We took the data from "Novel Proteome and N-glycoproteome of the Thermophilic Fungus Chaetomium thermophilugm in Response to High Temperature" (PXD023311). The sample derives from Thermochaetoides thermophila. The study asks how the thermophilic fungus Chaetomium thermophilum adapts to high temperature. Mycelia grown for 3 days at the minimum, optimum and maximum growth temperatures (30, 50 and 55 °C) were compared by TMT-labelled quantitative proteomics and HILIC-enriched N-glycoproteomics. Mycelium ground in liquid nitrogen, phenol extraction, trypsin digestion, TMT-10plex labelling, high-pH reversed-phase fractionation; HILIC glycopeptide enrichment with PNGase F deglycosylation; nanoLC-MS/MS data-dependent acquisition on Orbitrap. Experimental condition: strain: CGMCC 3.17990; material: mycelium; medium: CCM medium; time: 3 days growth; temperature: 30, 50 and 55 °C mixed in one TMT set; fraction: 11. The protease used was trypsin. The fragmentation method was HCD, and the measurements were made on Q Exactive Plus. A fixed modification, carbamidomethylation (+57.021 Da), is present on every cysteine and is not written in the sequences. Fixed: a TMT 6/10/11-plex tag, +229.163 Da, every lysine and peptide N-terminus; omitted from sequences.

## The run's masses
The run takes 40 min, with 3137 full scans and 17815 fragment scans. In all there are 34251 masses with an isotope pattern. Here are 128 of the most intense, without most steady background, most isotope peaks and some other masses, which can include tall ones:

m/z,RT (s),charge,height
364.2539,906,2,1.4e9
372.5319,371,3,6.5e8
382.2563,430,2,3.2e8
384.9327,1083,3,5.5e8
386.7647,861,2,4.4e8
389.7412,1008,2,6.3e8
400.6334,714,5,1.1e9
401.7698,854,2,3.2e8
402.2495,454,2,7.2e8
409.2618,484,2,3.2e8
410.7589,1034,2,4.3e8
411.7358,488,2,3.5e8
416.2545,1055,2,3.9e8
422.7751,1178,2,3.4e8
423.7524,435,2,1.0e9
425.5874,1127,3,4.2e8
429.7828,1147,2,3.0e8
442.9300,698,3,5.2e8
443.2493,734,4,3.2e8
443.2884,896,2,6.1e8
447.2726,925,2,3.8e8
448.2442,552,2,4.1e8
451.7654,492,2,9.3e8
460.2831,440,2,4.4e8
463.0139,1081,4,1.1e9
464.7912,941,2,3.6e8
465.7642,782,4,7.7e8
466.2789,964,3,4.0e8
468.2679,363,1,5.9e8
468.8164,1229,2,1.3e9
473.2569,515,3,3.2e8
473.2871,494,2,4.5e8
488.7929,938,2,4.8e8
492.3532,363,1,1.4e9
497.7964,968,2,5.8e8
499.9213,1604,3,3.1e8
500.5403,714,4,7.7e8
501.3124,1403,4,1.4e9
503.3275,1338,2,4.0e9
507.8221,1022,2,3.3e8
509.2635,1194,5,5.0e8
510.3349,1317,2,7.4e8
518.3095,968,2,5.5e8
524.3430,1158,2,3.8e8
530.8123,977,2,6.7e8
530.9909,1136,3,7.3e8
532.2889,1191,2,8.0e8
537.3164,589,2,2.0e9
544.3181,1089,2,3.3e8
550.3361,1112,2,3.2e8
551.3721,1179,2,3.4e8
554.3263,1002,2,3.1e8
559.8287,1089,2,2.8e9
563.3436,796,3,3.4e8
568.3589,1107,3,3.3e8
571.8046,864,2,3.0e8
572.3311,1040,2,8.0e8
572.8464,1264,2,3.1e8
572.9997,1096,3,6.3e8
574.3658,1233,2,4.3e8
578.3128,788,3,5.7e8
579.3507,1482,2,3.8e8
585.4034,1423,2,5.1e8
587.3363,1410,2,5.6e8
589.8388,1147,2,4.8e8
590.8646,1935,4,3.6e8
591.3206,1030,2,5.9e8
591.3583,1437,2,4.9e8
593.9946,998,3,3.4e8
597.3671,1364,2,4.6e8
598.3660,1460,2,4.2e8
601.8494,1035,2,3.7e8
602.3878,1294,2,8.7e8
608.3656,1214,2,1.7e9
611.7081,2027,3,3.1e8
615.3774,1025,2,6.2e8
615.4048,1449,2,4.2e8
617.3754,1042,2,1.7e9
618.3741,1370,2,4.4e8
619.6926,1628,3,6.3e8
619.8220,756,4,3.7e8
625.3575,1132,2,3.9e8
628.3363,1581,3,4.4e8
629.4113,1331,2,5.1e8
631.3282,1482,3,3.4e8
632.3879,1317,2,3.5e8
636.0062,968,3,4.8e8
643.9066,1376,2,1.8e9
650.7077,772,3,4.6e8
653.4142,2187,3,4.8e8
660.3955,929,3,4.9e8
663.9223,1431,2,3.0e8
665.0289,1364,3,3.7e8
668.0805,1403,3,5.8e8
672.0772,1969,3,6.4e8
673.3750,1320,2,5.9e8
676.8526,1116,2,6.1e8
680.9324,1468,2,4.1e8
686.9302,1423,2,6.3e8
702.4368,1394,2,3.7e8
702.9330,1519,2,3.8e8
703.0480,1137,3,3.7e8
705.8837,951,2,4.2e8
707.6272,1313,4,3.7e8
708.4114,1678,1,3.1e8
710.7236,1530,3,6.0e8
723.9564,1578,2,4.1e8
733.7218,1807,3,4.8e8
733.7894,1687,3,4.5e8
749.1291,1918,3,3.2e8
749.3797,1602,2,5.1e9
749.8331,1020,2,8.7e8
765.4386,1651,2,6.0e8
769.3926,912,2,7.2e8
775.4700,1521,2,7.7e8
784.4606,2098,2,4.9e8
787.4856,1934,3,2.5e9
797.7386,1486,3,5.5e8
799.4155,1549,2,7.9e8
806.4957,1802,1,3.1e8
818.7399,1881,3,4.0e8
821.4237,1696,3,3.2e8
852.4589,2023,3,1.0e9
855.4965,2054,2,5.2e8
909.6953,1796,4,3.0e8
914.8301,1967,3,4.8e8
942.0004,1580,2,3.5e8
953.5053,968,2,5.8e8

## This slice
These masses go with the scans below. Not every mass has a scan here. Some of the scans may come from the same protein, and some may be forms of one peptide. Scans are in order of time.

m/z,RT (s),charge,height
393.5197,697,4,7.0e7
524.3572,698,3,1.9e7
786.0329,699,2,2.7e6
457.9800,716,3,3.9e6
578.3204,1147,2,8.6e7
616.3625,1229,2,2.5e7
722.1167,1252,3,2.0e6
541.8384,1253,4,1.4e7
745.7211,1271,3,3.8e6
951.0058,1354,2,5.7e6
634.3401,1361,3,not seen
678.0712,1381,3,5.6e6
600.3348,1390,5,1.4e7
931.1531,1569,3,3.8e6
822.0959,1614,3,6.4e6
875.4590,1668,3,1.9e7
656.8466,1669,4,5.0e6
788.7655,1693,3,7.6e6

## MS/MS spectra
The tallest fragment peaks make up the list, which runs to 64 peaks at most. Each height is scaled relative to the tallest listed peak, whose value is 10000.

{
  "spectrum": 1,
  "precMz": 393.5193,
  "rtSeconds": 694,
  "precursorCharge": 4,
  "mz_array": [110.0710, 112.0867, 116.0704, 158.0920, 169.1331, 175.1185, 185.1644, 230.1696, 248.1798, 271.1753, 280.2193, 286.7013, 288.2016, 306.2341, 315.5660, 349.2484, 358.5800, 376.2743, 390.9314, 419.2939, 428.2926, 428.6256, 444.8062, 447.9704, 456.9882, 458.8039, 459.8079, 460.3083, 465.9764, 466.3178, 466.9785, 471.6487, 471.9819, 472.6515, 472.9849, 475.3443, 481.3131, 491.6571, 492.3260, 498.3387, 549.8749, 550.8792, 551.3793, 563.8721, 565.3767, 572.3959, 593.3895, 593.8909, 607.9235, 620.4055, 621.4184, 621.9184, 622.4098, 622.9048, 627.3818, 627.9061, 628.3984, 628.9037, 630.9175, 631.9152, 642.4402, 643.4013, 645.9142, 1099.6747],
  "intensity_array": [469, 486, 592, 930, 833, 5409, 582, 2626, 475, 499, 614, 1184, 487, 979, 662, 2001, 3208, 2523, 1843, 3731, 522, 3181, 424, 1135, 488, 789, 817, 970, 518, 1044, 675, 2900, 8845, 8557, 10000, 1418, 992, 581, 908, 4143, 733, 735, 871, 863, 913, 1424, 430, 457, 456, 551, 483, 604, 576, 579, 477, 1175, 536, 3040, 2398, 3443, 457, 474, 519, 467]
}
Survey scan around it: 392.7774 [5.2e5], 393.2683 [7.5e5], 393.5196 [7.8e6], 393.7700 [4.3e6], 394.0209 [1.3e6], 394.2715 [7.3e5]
Assignments:
- immonium R-17, 112.0867
- y1-17, 158.0920
- y1, 175.1185
- whole tag, 230.1696
- y2-17, 271.1753
- y2, 288.2016
- b2^3, 315.5660
- b3^3, 358.5800
- b4^3, 390.9314
- b5^3, 428.6256
- b6^3, 466.3178
- y4-17, 481.3131
- y4, 498.3387
- y5, 627.3818
- b5^2, 642.4402
Match: KKEPLLR
Posterior probability: 98%
Source protein: Squalene synthase (CTHT_0047830, G0SAU6, Chaetomium thermophilum)

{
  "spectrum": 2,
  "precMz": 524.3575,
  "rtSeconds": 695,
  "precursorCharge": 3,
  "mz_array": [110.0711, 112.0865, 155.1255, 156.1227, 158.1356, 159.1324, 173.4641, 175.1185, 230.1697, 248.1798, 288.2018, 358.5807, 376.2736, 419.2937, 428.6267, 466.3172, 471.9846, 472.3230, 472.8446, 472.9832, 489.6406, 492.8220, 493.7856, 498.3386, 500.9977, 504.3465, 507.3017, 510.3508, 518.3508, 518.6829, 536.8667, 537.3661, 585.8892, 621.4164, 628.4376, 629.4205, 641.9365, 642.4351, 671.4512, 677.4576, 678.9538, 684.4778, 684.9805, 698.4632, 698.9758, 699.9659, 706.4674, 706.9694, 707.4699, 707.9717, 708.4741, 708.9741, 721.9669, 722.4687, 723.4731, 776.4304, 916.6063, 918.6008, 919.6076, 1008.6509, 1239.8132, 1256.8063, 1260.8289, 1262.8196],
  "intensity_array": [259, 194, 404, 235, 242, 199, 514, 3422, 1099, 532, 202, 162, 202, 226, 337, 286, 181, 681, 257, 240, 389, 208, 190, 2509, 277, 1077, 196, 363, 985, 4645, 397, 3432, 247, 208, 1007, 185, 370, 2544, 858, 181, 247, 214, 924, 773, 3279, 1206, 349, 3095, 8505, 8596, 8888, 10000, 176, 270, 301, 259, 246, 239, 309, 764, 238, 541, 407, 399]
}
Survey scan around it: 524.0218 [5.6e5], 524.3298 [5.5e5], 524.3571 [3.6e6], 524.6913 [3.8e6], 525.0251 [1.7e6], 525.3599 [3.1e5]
The same neutral mass as scan 1, at another charge and at about the same time. Recurring here: that scan's b5^2, y1, y2 and y4.
Assignments:
- immonium R-17, 112.0865
- y1, 175.1185
- whole tag, 230.1697
- y2, 288.2018
- b2^2, 472.8446
- y6^2, 492.8220
- y4, 498.3386
- precursor-18^3, 518.3508
- precursor-17^3, 518.6829
- b3^2, 537.3661
- b4^2, 585.8892
- b5^2, 642.4351
- b6^2, 698.9758
Match: KKEPLLR
Posterior probability: 99%
Source protein: Squalene synthase (CTHT_0047830, G0SAU6, Chaetomium thermophilum)

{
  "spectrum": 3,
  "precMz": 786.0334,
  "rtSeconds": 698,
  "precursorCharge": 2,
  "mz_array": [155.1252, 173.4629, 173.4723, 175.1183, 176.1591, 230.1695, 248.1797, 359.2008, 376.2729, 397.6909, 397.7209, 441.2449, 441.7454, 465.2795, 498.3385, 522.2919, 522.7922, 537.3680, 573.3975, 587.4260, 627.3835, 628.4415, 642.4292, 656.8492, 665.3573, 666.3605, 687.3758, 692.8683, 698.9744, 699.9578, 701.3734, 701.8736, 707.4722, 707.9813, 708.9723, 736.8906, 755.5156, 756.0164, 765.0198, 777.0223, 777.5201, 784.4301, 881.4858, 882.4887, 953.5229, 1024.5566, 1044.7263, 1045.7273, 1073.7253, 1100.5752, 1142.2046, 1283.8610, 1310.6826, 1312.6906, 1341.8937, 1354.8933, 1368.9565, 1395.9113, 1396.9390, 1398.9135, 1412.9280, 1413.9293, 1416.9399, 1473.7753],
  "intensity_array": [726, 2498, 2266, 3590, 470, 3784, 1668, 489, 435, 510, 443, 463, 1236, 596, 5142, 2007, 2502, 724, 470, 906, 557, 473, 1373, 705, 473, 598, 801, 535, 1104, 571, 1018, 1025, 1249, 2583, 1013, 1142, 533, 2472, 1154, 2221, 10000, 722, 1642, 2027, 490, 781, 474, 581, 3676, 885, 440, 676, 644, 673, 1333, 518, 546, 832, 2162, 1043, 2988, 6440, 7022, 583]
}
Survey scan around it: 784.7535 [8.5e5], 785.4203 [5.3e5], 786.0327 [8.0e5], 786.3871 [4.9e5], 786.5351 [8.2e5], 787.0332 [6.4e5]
The same neutral mass as scan 2, in a different charge state and at about the same time. Shared peaks include that scan's b5^2, b6^2, y1 and y4.
Assignments:
- y1, 175.1183
- whole tag, 230.1695
- y4, 498.3385
- b1, 587.4260
- y5, 627.3835
- b5^2, 642.4292
- b6^2, 698.9744
- precursor-18^2, 777.0223
- precursor-17^2, 777.5201
- a3, 1045.7273
- b3, 1073.7253
- b5, 1283.8610
- a6, 1368.9565
- b6, 1396.9390
Match: KKEPLLR
Posterior probability: 95%
Source protein: Squalene synthase (CTHT_0047830, G0SAU6, Chaetomium thermophilum)

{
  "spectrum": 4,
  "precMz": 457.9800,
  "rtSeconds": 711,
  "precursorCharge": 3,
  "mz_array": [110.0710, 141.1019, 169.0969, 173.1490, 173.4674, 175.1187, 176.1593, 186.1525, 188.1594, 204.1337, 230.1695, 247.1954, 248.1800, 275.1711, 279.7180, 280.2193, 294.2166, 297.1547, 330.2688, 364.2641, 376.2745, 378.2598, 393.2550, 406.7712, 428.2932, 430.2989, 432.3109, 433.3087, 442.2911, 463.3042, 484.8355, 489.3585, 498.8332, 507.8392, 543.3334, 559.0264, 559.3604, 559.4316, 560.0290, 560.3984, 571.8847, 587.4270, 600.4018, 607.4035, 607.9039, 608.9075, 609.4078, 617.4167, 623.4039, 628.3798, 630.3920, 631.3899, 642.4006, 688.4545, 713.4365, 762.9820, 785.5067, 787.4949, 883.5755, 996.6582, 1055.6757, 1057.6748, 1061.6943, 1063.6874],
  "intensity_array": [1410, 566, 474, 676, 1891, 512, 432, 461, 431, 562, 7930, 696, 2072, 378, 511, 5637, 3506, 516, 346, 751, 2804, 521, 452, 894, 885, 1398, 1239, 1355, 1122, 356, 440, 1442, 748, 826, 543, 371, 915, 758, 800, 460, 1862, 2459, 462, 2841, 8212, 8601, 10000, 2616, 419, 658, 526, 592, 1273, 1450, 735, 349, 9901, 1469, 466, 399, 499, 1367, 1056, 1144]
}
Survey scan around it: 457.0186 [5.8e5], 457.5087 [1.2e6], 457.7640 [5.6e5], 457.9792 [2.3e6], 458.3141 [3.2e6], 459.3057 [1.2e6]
Assignments:
- whole tag, 230.1695
- b1^2, 294.2166
- PAGA internal, 297.1547
- y1, 376.2745
- b3^2, 378.2598
- y6^2, 393.2550
- b4^2, 406.7712
- b5^2, 442.2911
- y2, 489.3585
- b6^2, 498.8332
- a1, 559.4316
- y3, 560.3984
- b1, 587.4270
- y4, 617.4167
- y5, 688.4545
- y6, 785.5067
- b5, 883.5755
- b6, 996.6582
Match: KPAGALK
Posterior probability: 99%
Source protein: MIF4G domain-containing protein (CTHT_0071550, G0SFP0, Chaetomium thermophilum)

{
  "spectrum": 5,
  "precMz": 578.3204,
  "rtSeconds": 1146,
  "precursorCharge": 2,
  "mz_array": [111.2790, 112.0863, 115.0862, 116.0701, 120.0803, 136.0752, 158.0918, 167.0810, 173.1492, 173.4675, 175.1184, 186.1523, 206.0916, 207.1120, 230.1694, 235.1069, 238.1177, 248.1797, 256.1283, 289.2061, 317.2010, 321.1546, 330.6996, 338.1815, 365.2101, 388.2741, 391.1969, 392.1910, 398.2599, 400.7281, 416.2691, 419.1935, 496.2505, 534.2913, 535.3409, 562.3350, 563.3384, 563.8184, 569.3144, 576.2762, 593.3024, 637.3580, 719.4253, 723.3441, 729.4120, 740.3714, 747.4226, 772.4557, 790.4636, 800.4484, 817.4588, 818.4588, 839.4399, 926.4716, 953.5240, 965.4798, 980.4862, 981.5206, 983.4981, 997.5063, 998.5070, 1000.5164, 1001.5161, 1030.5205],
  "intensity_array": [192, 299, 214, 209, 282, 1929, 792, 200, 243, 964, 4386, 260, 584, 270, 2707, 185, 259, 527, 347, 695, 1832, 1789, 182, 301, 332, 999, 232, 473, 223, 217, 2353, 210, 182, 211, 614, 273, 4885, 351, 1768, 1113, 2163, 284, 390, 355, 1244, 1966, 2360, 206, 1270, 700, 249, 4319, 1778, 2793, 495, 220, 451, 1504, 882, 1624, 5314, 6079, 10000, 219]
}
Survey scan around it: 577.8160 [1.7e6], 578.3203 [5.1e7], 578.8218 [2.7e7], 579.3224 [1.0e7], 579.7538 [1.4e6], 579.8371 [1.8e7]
Assignments:
- immonium R-17, 112.0863
- immonium F, 120.0803
- immonium Y, 136.0752
- y1-17, 158.0918
- y1, 175.1184
- AY-28 internal, 207.1120
- whole tag, 230.1694
- AY internal, 235.1069
- PSA-18 internal, 238.1177
- PSA internal, 256.1283
- a1, 289.2061
- b1, 317.2010
- y2-17, 321.1546
- y2, 338.1815
- a2, 388.2741
- y3-17, 392.1910
- b2-18, 398.2599
- b2, 416.2691
- PSAY internal, 419.1935
- y4, 496.2505
- a3, 535.3409
- b3, 563.3384
- precursor-18^2, 569.3144
- y5-17, 576.2762
- y5, 593.3024
- a5, 719.4253
- y6-17, 723.3441
- b5-18, 729.4120
- y6, 740.3714
- b5, 747.4226
- a6, 790.4636
- b6-18, 800.4484
- b6, 818.4588
- y7, 839.4399
- a7, 953.5240
- b7, 981.5206
Match: SVFPSAYR
Posterior probability: 99%
Source protein: Putative woronin body protein (CTHT_0014000, G0S1L2, Chaetomium thermophilum)

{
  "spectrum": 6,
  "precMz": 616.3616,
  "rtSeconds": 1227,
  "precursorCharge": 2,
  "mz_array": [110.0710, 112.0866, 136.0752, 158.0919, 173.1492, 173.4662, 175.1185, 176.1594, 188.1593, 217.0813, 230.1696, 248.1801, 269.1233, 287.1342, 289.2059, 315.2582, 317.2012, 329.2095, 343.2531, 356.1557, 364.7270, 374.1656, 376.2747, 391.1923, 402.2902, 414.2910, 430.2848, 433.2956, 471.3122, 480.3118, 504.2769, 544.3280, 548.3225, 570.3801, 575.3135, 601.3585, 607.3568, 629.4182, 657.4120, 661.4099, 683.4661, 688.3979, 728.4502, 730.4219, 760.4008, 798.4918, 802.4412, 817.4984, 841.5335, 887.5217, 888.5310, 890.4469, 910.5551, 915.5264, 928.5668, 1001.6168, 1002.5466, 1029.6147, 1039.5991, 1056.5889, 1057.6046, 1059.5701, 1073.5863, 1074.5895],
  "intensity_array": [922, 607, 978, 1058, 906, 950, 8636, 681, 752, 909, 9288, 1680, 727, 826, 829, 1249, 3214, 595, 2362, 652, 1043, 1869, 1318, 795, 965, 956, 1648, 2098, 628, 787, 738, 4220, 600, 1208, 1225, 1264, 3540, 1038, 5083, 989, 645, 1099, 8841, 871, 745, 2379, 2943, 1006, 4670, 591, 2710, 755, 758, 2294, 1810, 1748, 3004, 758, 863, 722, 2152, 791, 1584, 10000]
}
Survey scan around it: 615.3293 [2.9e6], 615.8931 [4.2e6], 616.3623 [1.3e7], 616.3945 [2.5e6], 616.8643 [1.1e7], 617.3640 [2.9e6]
Assignments:
- immonium R-17, 112.0866
- y1-17, 158.0919
- y1, 175.1185
- SE internal, 217.0813
- whole tag, 230.1696
- y2-17, 287.1342
- a1, 289.2059
- b1, 317.2012
- y3-17, 374.1656
- y3, 391.1923
- a2, 402.2902
- b2, 430.2848
- y4, 504.2769
- b3, 544.3280
- y5, 575.3135
- precursor-18^2, 607.3568
- a4, 629.4182
- b4, 657.4120
- y6, 688.3979
- b5, 728.4502
- y7, 802.4412
- b6, 841.5335
- b7-18, 910.5551
- y8, 915.5264
- b7, 928.5668
- a8, 1029.6147
- b8-18, 1039.5991
- b8, 1057.6046
Match: SINLALSER
Posterior probability: 99%
Source protein: Kynurenine 3-monooxygenase (BNA4, G0S2M8, Chaetomium thermophilum)

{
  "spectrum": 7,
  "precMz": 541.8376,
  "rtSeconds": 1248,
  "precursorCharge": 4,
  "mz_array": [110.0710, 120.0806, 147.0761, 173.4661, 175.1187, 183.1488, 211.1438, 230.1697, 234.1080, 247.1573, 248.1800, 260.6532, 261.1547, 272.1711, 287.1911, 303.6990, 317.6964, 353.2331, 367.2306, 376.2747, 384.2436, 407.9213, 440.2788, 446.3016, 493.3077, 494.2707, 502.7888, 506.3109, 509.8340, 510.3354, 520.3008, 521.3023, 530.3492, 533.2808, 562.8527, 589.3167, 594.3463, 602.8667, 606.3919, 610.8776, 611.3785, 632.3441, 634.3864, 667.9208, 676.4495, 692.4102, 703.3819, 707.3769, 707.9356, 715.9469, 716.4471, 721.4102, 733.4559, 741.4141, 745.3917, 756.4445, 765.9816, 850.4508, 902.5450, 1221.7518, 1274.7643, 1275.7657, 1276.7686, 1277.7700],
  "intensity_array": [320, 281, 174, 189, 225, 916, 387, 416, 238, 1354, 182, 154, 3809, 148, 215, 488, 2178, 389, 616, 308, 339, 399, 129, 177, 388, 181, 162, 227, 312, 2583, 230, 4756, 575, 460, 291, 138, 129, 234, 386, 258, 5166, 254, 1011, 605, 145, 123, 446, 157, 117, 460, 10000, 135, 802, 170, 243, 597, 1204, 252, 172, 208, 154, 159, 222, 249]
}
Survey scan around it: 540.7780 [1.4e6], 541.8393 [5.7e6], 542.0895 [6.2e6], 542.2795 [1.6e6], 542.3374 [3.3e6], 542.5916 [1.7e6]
Assignments:
- immonium H, 110.0710
- PL-28 internal, 183.1488
- PL internal, 211.1438
- whole tag, 230.1697
- b3^2, 261.1547
- b1, 287.1911
- b4^2, 317.6964
- b5^2, 367.2306
- y1, 376.2747
- b2, 384.2436
- y9^3, 407.9213
- a3, 493.3077
- y7^2, 506.3109
- b3, 521.3023
- y3, 530.3492
- y8^2, 562.8527
- y9-17^2, 602.8667
- a4, 606.3919
- y9^2, 611.3785
- b4, 634.3864
- y10^2, 667.9208
- PLPLVR internal, 676.4495
- PLVRPE internal, 692.4102
- y11-17^2, 707.9356
- y11^2, 716.4471
- b5, 733.4559
- y5, 756.4445
- y12^2, 765.9816
- y9, 1221.7518
Match: GPHIVPLPLVRPEPGK
Posterior probability: 99%
Source protein: Mitochondrial ribosomal protein s19-like protein (CTHT_0007620, G0RYR5, Chaetomium thermophilum)

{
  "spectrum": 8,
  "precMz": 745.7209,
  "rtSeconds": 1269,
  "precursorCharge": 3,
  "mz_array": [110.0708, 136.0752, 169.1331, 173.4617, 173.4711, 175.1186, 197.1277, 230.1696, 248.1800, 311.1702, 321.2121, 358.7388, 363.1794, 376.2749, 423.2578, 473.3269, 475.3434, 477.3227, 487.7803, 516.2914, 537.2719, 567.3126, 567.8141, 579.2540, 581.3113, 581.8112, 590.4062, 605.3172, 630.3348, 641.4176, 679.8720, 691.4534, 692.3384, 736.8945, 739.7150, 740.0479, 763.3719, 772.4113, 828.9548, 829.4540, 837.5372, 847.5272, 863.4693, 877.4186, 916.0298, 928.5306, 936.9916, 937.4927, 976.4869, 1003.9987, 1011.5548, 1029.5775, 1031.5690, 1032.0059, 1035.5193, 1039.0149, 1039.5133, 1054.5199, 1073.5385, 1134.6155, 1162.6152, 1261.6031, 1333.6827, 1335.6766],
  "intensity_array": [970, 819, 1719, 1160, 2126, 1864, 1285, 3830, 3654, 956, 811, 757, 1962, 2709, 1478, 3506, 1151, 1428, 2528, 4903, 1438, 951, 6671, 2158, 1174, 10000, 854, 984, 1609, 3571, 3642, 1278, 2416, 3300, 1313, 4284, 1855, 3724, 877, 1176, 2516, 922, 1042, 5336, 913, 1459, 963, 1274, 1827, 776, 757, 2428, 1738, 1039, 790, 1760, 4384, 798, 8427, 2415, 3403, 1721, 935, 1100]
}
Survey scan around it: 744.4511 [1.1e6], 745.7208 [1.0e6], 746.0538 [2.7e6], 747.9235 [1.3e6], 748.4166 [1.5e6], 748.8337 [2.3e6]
Assignments:
- PV-28 internal, 169.1331
- y1, 175.1186
- PV internal, 197.1277
- whole tag, 230.1696
- PVN internal, 311.1702
- b2^2, 358.7388
- y3, 363.1794
- b3^2, 423.2578
- b4^2, 487.7803
- b5^2, 516.2914
- y10^2, 537.2719
- y5, 579.2540
- b6^2, 581.8112
- b7^2, 630.3348
- b8^2, 679.8720
- y6, 692.3384
- b9^2, 736.8945
- precursor-18^3, 739.7150
- precursor-17^3, 740.0479
- y7, 763.3719
- b10^2, 772.4113
- b11^2, 828.9548
- b11^2+i, 829.4540
- b12-18^2, 863.4693
- y8, 877.4186
- b13^2, 936.9916
- b13^2+i, 937.4927
- y9, 976.4869
- b5, 1031.5690
- y10, 1073.5385
- a6, 1134.6155
- b6, 1162.6152
- y12, 1261.6031
Match: KEEEGMPVNALSEMGR
Posterior probability: 99%
Source protein: Putative ABC transporter protein (CTHT_0039540, G0S4B1, Chaetomium thermophilum)
Probably mixed in: GVVEVSGATPSSVPVPAPK (3+), giving y1 376.2749, y2 473.3269, y4 641.4176, y6 837.5372, b8 928.5306, b9 1029.5775

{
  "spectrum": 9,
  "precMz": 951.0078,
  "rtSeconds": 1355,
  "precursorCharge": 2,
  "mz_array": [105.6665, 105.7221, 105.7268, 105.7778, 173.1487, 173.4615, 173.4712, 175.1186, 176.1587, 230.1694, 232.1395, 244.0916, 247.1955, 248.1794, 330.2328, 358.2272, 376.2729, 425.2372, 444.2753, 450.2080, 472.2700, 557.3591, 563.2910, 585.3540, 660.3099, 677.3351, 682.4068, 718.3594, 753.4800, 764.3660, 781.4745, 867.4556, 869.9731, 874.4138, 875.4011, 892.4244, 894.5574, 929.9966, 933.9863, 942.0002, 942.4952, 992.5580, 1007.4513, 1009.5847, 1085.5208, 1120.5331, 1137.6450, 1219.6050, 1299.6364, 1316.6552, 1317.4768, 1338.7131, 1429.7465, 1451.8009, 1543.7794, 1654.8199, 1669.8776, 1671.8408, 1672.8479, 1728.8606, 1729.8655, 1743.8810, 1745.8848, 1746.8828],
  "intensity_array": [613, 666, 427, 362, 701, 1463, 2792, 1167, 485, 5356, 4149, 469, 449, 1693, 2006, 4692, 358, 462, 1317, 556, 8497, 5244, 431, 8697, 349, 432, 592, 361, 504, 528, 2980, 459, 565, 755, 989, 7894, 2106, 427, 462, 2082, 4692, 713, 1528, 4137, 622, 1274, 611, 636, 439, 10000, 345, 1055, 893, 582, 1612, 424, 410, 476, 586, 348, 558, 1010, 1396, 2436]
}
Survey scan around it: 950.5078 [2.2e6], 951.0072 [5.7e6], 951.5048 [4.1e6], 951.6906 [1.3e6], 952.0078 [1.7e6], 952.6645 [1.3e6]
Assignments:
- y1, 175.1186
- whole tag, 230.1694
- y2, 232.1395
- DQ internal, 244.0916
- a1, 330.2328
- b1, 358.2272
- PVID internal, 425.2372
- a2, 444.2753
- y3, 450.2080
- b2, 472.2700
- a3, 557.3591
- y4, 563.2910
- b3, 585.3540
- y5-17, 660.3099
- y5, 677.3351
- b4, 682.4068
- a5, 753.4800
- y6, 764.3660
- b5, 781.4745
- y7-18, 874.4138
- y7-17, 875.4011
- y7, 892.4244
- b6, 894.5574
- precursor-18^2, 942.0002
- precursor-17^2, 942.4952
- b7-17, 992.5580
- y8, 1007.4513
- b7, 1009.5847
- y9, 1120.5331
- b8, 1137.6450
- y10, 1219.6050
- y11-17, 1299.6364
- y11, 1316.6552
- b10, 1338.7131
- y12, 1429.7465
- b11, 1451.8009
- y13, 1543.7794
- b12, 1669.8776
Match: QNLPVIDQSNLW(diox)GR
Posterior probability: 90%
Source protein: Putative woronin body protein (CTHT_0014000, G0S1L2, Chaetomium thermophilum)

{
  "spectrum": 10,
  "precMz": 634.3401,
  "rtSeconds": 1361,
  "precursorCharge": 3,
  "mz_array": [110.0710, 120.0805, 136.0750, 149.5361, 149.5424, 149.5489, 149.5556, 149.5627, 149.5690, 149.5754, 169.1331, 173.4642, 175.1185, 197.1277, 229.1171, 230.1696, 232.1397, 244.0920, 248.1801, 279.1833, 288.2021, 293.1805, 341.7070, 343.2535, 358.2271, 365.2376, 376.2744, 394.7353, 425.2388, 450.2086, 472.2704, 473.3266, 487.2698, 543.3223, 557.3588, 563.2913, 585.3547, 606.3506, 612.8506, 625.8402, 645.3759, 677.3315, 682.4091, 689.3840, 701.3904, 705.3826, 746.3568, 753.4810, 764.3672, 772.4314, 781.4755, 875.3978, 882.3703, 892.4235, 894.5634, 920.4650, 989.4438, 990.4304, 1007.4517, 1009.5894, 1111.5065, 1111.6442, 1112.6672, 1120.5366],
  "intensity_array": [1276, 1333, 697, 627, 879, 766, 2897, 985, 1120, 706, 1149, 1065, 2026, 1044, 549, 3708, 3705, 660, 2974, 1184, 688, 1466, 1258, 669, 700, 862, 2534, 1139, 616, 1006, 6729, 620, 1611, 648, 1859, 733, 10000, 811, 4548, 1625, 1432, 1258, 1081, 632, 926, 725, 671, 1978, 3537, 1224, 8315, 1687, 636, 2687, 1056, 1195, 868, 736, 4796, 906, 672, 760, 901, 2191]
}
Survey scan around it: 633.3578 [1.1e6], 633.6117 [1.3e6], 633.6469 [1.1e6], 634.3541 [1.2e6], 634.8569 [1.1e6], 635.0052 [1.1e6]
The same neutral mass as scan 9, in a different charge state and at about the same time. The peaks in common include that scan's y2, y3, y4, y5, y6, y7, y8 and y9.
Assignments:
- PV-28 internal, 169.1331
- y1, 175.1185
- PV internal, 197.1277
- ID internal, 229.1171
- whole tag, 230.1696
- y2, 232.1397
- DQ internal, 244.0920
- b1, 358.2271
- PVID internal, 425.2388
- y3, 450.2086
- b2, 472.2704
- a3, 557.3588
- y4, 563.2913
- b3, 585.3547
- y5, 677.3315
- b4, 682.4091
- y6-18, 746.3568
- a5, 753.4810
- y6, 764.3672
- b5, 781.4755
- y7-17, 875.3978
- y7, 892.4235
- b6, 894.5634
- y8-18, 989.4438
- y8-17, 990.4304
- y8, 1007.4517
- b7, 1009.5894
- y9, 1120.5366
Match: QNLPVIDQSNLW(diox)GR
Posterior probability: 90%
Source protein: Putative woronin body protein (CTHT_0014000, G0S1L2, Chaetomium thermophilum)

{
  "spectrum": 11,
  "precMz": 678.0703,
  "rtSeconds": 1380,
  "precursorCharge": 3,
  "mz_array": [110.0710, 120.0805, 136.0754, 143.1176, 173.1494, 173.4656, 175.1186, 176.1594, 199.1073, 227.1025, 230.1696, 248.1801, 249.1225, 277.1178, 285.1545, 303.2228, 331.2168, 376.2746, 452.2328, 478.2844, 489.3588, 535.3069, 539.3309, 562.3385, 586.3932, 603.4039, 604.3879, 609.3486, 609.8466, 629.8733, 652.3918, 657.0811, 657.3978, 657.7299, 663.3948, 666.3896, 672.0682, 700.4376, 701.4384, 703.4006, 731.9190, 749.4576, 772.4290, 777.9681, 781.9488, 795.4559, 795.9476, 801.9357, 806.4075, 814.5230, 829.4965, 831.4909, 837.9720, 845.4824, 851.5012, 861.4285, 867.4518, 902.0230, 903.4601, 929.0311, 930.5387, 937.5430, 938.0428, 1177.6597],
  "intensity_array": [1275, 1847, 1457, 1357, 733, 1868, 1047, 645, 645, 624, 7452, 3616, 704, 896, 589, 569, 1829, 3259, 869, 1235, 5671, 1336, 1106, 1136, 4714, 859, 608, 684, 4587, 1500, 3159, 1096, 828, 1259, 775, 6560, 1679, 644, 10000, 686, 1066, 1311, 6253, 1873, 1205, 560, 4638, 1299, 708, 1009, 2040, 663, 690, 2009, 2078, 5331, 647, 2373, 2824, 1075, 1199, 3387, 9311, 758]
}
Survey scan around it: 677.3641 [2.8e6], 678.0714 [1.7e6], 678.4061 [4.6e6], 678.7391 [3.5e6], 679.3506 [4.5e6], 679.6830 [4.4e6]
Assignments:
- immonium F, 120.0805
- whole tag, 230.1696
- a1, 303.2228
- b1, 331.2168
- y1, 376.2746
- b2, 478.2844
- y2, 489.3588
- b3, 535.3069
- y6^2, 586.3932
- y3, 604.3879
- b7^2, 609.8466
- b8^2, 666.3896
- precursor-18^3, 672.0682
- y4, 701.4384
- y9^2, 749.4576
- b10^2, 772.4290
- y10^2, 777.9681
- y5, 814.5230
- y11^2, 851.5012
- b6, 861.4285
Match: TFGPNDKIPDLK
Posterior probability: 99%
Source protein: Mediator of RNA polymerase II transcription subunit 21 (CTHT_0029550, G0S8E0, Chaetomium thermophilum)

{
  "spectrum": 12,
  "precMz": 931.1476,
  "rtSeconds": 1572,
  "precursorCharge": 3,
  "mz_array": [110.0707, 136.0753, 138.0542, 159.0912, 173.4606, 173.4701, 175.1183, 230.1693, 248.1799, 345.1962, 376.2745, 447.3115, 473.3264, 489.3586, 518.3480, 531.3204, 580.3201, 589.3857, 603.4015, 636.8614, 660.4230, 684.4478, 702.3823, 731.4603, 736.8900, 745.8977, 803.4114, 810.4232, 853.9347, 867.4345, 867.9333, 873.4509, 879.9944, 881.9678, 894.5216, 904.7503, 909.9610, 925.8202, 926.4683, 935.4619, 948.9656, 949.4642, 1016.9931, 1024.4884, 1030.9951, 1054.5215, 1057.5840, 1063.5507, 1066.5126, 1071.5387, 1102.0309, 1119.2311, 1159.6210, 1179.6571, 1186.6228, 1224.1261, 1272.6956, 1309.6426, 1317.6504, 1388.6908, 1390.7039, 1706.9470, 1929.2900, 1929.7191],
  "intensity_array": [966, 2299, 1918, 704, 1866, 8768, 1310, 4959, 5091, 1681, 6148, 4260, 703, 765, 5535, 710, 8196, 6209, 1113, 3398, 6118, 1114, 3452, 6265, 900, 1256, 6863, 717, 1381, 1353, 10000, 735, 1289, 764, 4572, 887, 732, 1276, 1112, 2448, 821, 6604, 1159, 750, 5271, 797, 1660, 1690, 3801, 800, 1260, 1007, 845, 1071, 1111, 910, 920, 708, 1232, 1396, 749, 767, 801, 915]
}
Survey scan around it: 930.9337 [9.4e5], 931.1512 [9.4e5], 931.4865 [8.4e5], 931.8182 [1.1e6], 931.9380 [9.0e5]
Assignments:
- immonium Y, 136.0753
- whole tag, 230.1693
- b1, 345.1962
- y1, 376.2745
- y2, 447.3115
- y3, 518.3480
- b7^2, 580.3201
- y4, 589.3857
- b8^2, 636.8614
- y5, 660.4230
- b9^2, 702.3823
- y6, 731.4603
- b10-18^2, 736.8900
- b10^2, 745.8977
- b11^2, 803.4114
- b12^2, 867.9333
- y7, 894.5216
- b13^2, 949.4642
- y17^2, 1016.9931
- b14^2, 1030.9951
- y8, 1057.5840
- b15^2, 1066.5126
- b16^2, 1102.0309
- y9, 1186.6228
- y19^2, 1224.1261
- y11, 1388.6908
Match: N(deam)GKGEVDLMSDEYYAAAAAK
Posterior probability: 99%
Source protein: MIF4G domain-containing protein (CTHT_0071550, G0SFP0, Chaetomium thermophilum)

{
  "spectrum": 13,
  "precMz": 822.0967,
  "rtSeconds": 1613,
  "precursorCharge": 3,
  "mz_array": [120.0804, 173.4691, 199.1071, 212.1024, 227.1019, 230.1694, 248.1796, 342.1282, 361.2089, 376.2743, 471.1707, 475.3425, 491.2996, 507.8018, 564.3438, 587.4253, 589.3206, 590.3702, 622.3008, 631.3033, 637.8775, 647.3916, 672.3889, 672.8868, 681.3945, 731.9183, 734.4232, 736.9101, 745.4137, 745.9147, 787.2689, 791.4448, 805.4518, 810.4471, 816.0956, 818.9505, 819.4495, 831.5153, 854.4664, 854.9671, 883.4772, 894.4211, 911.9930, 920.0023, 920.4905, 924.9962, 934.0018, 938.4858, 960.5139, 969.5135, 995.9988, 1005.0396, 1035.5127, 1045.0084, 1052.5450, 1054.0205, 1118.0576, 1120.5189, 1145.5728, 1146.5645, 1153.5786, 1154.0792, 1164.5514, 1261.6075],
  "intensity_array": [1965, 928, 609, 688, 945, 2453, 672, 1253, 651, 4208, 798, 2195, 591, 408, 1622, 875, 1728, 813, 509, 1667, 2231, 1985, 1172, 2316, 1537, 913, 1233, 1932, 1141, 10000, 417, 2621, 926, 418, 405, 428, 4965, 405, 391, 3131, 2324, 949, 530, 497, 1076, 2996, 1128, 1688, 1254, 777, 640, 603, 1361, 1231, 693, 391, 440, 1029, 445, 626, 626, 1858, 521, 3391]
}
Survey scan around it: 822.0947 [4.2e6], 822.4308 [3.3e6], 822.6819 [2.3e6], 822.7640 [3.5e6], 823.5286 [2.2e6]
Assignments:
- whole tag, 230.1694
- b1, 361.2089
- y1, 376.2743
- y2, 491.2996
- b3, 589.3206
- y9^2, 672.8868
- precursor-18^3, 816.0956
- y5, 831.5153
- b6, 894.4211
- y14^2, 938.4858
- y15^2, 995.9988
- b16^2, 1045.0084
- y16^2, 1052.5450
- b8, 1120.5189
Match: MLDSMSPEIRDENLLDK
Posterior probability: 99%
Source protein: MIF4G domain-containing protein (CTHT_0071550, G0SFP0, Chaetomium thermophilum)

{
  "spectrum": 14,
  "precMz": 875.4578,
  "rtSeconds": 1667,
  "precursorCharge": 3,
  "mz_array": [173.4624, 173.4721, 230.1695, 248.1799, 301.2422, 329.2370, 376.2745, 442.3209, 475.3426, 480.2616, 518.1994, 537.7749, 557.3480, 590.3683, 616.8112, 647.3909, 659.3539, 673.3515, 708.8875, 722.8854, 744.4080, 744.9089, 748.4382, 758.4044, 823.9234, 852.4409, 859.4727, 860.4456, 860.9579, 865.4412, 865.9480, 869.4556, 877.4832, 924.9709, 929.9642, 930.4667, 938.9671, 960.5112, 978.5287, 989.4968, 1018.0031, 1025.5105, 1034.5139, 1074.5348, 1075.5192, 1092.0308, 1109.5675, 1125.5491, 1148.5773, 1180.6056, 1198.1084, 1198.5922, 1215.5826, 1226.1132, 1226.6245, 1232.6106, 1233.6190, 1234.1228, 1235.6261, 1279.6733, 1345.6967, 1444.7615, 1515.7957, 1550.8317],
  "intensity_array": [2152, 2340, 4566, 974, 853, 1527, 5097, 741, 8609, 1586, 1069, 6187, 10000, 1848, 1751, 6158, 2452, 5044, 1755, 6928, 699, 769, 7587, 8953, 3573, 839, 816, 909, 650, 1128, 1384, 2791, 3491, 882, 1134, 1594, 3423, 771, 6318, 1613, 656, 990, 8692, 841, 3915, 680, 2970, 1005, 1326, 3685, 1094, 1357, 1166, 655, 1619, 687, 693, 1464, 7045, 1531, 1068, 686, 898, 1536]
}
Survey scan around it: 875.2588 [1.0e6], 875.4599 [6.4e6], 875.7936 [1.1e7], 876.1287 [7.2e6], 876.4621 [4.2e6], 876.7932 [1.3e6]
Assignments:
- whole tag, 230.1695
- a1, 301.2422
- b1, 329.2370
- y1, 376.2745
- b2, 442.3209
- y2, 475.3426
- b6^2, 480.2616
- DMRD internal, 518.1994
- b7^2, 537.7749
- b3, 557.3480
- y3, 590.3683
- b9^2, 616.8112
- y4, 647.3909
- b10^2, 673.3515
- b11^2, 722.8854
- y5, 748.4382
- b12^2, 758.4044
- b13^2, 823.9234
- y6-18, 859.4727
- b14-18^2, 865.4412
- b14-18^2+i, 865.9480
- precursor-18^3, 869.4556
- y6, 877.4832
- b15-18^2, 929.9642
- b15-18^2+i, 930.4667
- b15^2, 938.9671
- y7-18, 960.5112
- y7, 978.5287
- b16^2, 989.4968
- b17^2, 1018.0031
- y17-18^2, 1025.5105
- y17^2, 1034.5139
- b7, 1074.5348
- b18^2, 1075.5192
- y18^2, 1092.0308
- y8, 1109.5675
- y19^2, 1148.5773
- y9, 1180.6056
- b9-17, 1215.5826
- b9, 1232.6106
- b9+i, 1233.6190
- y10, 1279.6733
- b10, 1345.6967
- b11, 1444.7615
- b12, 1515.7957
- y13, 1550.8317
Match: VLDMRDDGTIVAMTETGDVK
Posterior probability: 99%
Source protein: Putative woronin body protein (CTHT_0014000, G0S1L2, Chaetomium thermophilum)

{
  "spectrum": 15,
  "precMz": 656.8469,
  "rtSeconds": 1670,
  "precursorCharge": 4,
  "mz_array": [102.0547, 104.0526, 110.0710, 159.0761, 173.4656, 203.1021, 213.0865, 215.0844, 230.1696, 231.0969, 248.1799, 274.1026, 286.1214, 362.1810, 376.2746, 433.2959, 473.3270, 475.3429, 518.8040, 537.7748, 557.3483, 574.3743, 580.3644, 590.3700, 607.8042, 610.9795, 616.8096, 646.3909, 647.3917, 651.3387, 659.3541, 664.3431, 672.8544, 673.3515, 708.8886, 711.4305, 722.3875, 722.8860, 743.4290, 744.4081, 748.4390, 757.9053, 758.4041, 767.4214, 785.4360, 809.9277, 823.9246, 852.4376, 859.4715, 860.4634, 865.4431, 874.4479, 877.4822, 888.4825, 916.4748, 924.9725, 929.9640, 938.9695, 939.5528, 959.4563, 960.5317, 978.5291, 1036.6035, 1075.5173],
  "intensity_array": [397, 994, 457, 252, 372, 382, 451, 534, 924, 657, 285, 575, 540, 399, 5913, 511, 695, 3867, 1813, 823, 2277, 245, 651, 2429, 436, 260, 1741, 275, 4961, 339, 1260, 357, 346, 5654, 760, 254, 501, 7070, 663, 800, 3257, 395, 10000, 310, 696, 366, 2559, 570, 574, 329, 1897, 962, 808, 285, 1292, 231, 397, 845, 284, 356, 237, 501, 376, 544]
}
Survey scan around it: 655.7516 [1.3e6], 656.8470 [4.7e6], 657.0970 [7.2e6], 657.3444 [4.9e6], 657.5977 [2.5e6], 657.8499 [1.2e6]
The same neutral mass as scan 14, in a different charge state and at about the same time. Recurring here: that scan's b18^2, y1, y2, y3, y4, y5, y6 and y7.
Assignments:
- immonium E, 102.0547
- immonium M, 104.0526
- GT internal, 159.0761
- TE-28 internal, 203.1021
- TE-18 internal, 213.0865
- whole tag, 230.1696
- TE internal, 231.0969
- DGT internal, 274.1026
- y1, 376.2746
- y2, 475.3429
- b7^2, 537.7748
- b3, 557.3483
- y3, 590.3700
- b9-18^2, 607.8042
- b9^2, 616.8096
- y4, 647.3917
- b10-18^2, 664.3431
- b10^2, 673.3515
- b11^2, 722.8860
- y5, 748.4390
- b12^2, 758.4041
- b13^2, 823.9246
- y6-18, 859.4715
- b14-18^2, 865.4431
- b14^2, 874.4479
- y6, 877.4822
- b15-18^2, 929.9640
- b15^2, 938.9695
- y7, 978.5291
- b18^2, 1075.5173
Match: VLDMRDDGTIVAMTETGDVK
Posterior probability: 99%
Source protein: Putative woronin body protein (CTHT_0014000, G0S1L2, Chaetomium thermophilum)

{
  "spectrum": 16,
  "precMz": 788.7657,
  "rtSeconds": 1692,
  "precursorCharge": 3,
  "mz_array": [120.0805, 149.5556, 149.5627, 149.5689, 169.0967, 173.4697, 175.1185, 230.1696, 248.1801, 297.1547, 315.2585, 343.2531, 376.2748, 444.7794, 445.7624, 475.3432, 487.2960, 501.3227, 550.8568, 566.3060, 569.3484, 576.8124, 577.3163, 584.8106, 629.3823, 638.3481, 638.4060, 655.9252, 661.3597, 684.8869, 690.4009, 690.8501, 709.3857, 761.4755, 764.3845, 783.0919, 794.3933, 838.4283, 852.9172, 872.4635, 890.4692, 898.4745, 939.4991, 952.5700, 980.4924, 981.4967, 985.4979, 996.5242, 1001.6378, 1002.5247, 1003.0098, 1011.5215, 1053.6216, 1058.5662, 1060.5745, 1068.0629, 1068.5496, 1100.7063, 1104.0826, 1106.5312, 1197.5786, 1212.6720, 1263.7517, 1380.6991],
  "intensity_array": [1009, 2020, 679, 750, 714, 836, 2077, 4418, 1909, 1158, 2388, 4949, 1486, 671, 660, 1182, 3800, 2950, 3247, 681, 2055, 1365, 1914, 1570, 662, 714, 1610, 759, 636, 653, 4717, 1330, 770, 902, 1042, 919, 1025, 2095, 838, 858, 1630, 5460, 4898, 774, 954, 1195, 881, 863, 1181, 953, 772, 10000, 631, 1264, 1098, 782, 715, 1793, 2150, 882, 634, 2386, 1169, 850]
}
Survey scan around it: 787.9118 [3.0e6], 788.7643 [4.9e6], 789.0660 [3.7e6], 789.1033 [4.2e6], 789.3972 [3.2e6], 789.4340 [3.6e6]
Assignments:
- y1, 175.1185
- whole tag, 230.1696
- a1, 315.2585
- b1, 343.2531
- y4, 487.2960
- b3, 569.3484
- b9^2, 576.8124
- b9^2+i, 577.3163
- y11^2, 684.8869
- precursor-17^3, 783.0919
- y16^2, 898.4745
- b15^2, 939.4991
- b8, 996.5242
- y8, 1002.5247
- y18-17^2, 1003.0098
- y18^2, 1011.5215
- y10, 1212.6720
Match: LPEPGSGERPLTLWDIQAR
Posterior probability: 90%
Source protein: Putative ABC transporter protein (CTHT_0039540, G0S4B1, Chaetomium thermophilum)

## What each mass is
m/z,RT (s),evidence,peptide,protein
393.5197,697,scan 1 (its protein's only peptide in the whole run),KKEPLLR,Squalene synthase (G0SAU6) (rests on one peptide)
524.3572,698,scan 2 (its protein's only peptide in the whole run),KKEPLLR,Squalene synthase (G0SAU6) (rests on one peptide)
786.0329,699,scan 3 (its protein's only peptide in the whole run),KKEPLLR,Squalene synthase (G0SAU6) (rests on one peptide)
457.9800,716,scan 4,KPAGALK,MIF4G domain-containing protein (G0SFP0)
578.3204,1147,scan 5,SVFPSAYR,Putative woronin body protein (G0S1L2)
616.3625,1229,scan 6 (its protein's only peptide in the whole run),SINLALSER,BNA4 (rests on one peptide)
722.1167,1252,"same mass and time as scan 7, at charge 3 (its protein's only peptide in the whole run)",GPHIVPLPLVRPEPGK,Mitochondrial ribosomal protein s19-like protein (G0RYR5) (rests on one peptide)
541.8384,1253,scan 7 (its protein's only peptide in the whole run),GPHIVPLPLVRPEPGK,Mitochondrial ribosomal protein s19-like protein (G0RYR5) (rests on one peptide)
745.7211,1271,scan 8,KEEEGMPVNALSEMGR,Putative ABC transporter protein (G0S4B1)
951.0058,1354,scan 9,QNLPVIDQSNLW(diox)GR,Putative woronin body protein (G0S1L2)
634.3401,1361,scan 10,QNLPVIDQSNLW(diox)GR,Putative woronin body protein (G0S1L2)
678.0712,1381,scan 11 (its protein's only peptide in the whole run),TFGPNDKIPDLK,Mediator of RNA polymerase II transcription subunit 21 (G0S8E0) (rests on one peptide)
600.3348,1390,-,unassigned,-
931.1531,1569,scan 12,N(deam)GKGEVDLMSDEYYAAAAAK,MIF4G domain-containing protein (G0SFP0)
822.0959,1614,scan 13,MLDSMSPEIRDENLLDK,MIF4G domain-containing protein (G0SFP0)
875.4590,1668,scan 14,VLDMRDDGTIVAMTETGDVK,Putative woronin body protein (G0S1L2)
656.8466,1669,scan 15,VLDMRDDGTIVAMTETGDVK,Putative woronin body protein (G0S1L2)
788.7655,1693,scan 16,LPEPGSGERPLTLWDIQAR,Putative ABC transporter protein (G0S4B1)

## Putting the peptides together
- Scans 4, 12 and 13: 3 peptides of MIF4G domain-containing protein (CTHT_0071550, G0SFP0, Chaetomium thermophilum). These scans cover residues 792-798, 1259-1275 and 1309-1328 of its 1608 residues.
- Scans 5, 9, 10, 14 and 15: 3 peptides of Putative woronin body protein (CTHT_0014000, G0S1L2, Chaetomium thermophilum). These scans cover residues 74-81 and 458-491 of its 527 residues.
- Scans 8 and 16: 2 peptides of Putative ABC transporter protein (CTHT_0039540, G0S4B1, Chaetomium thermophilum). These scans cover residues 306-321 and 432-450 of its 671 residues.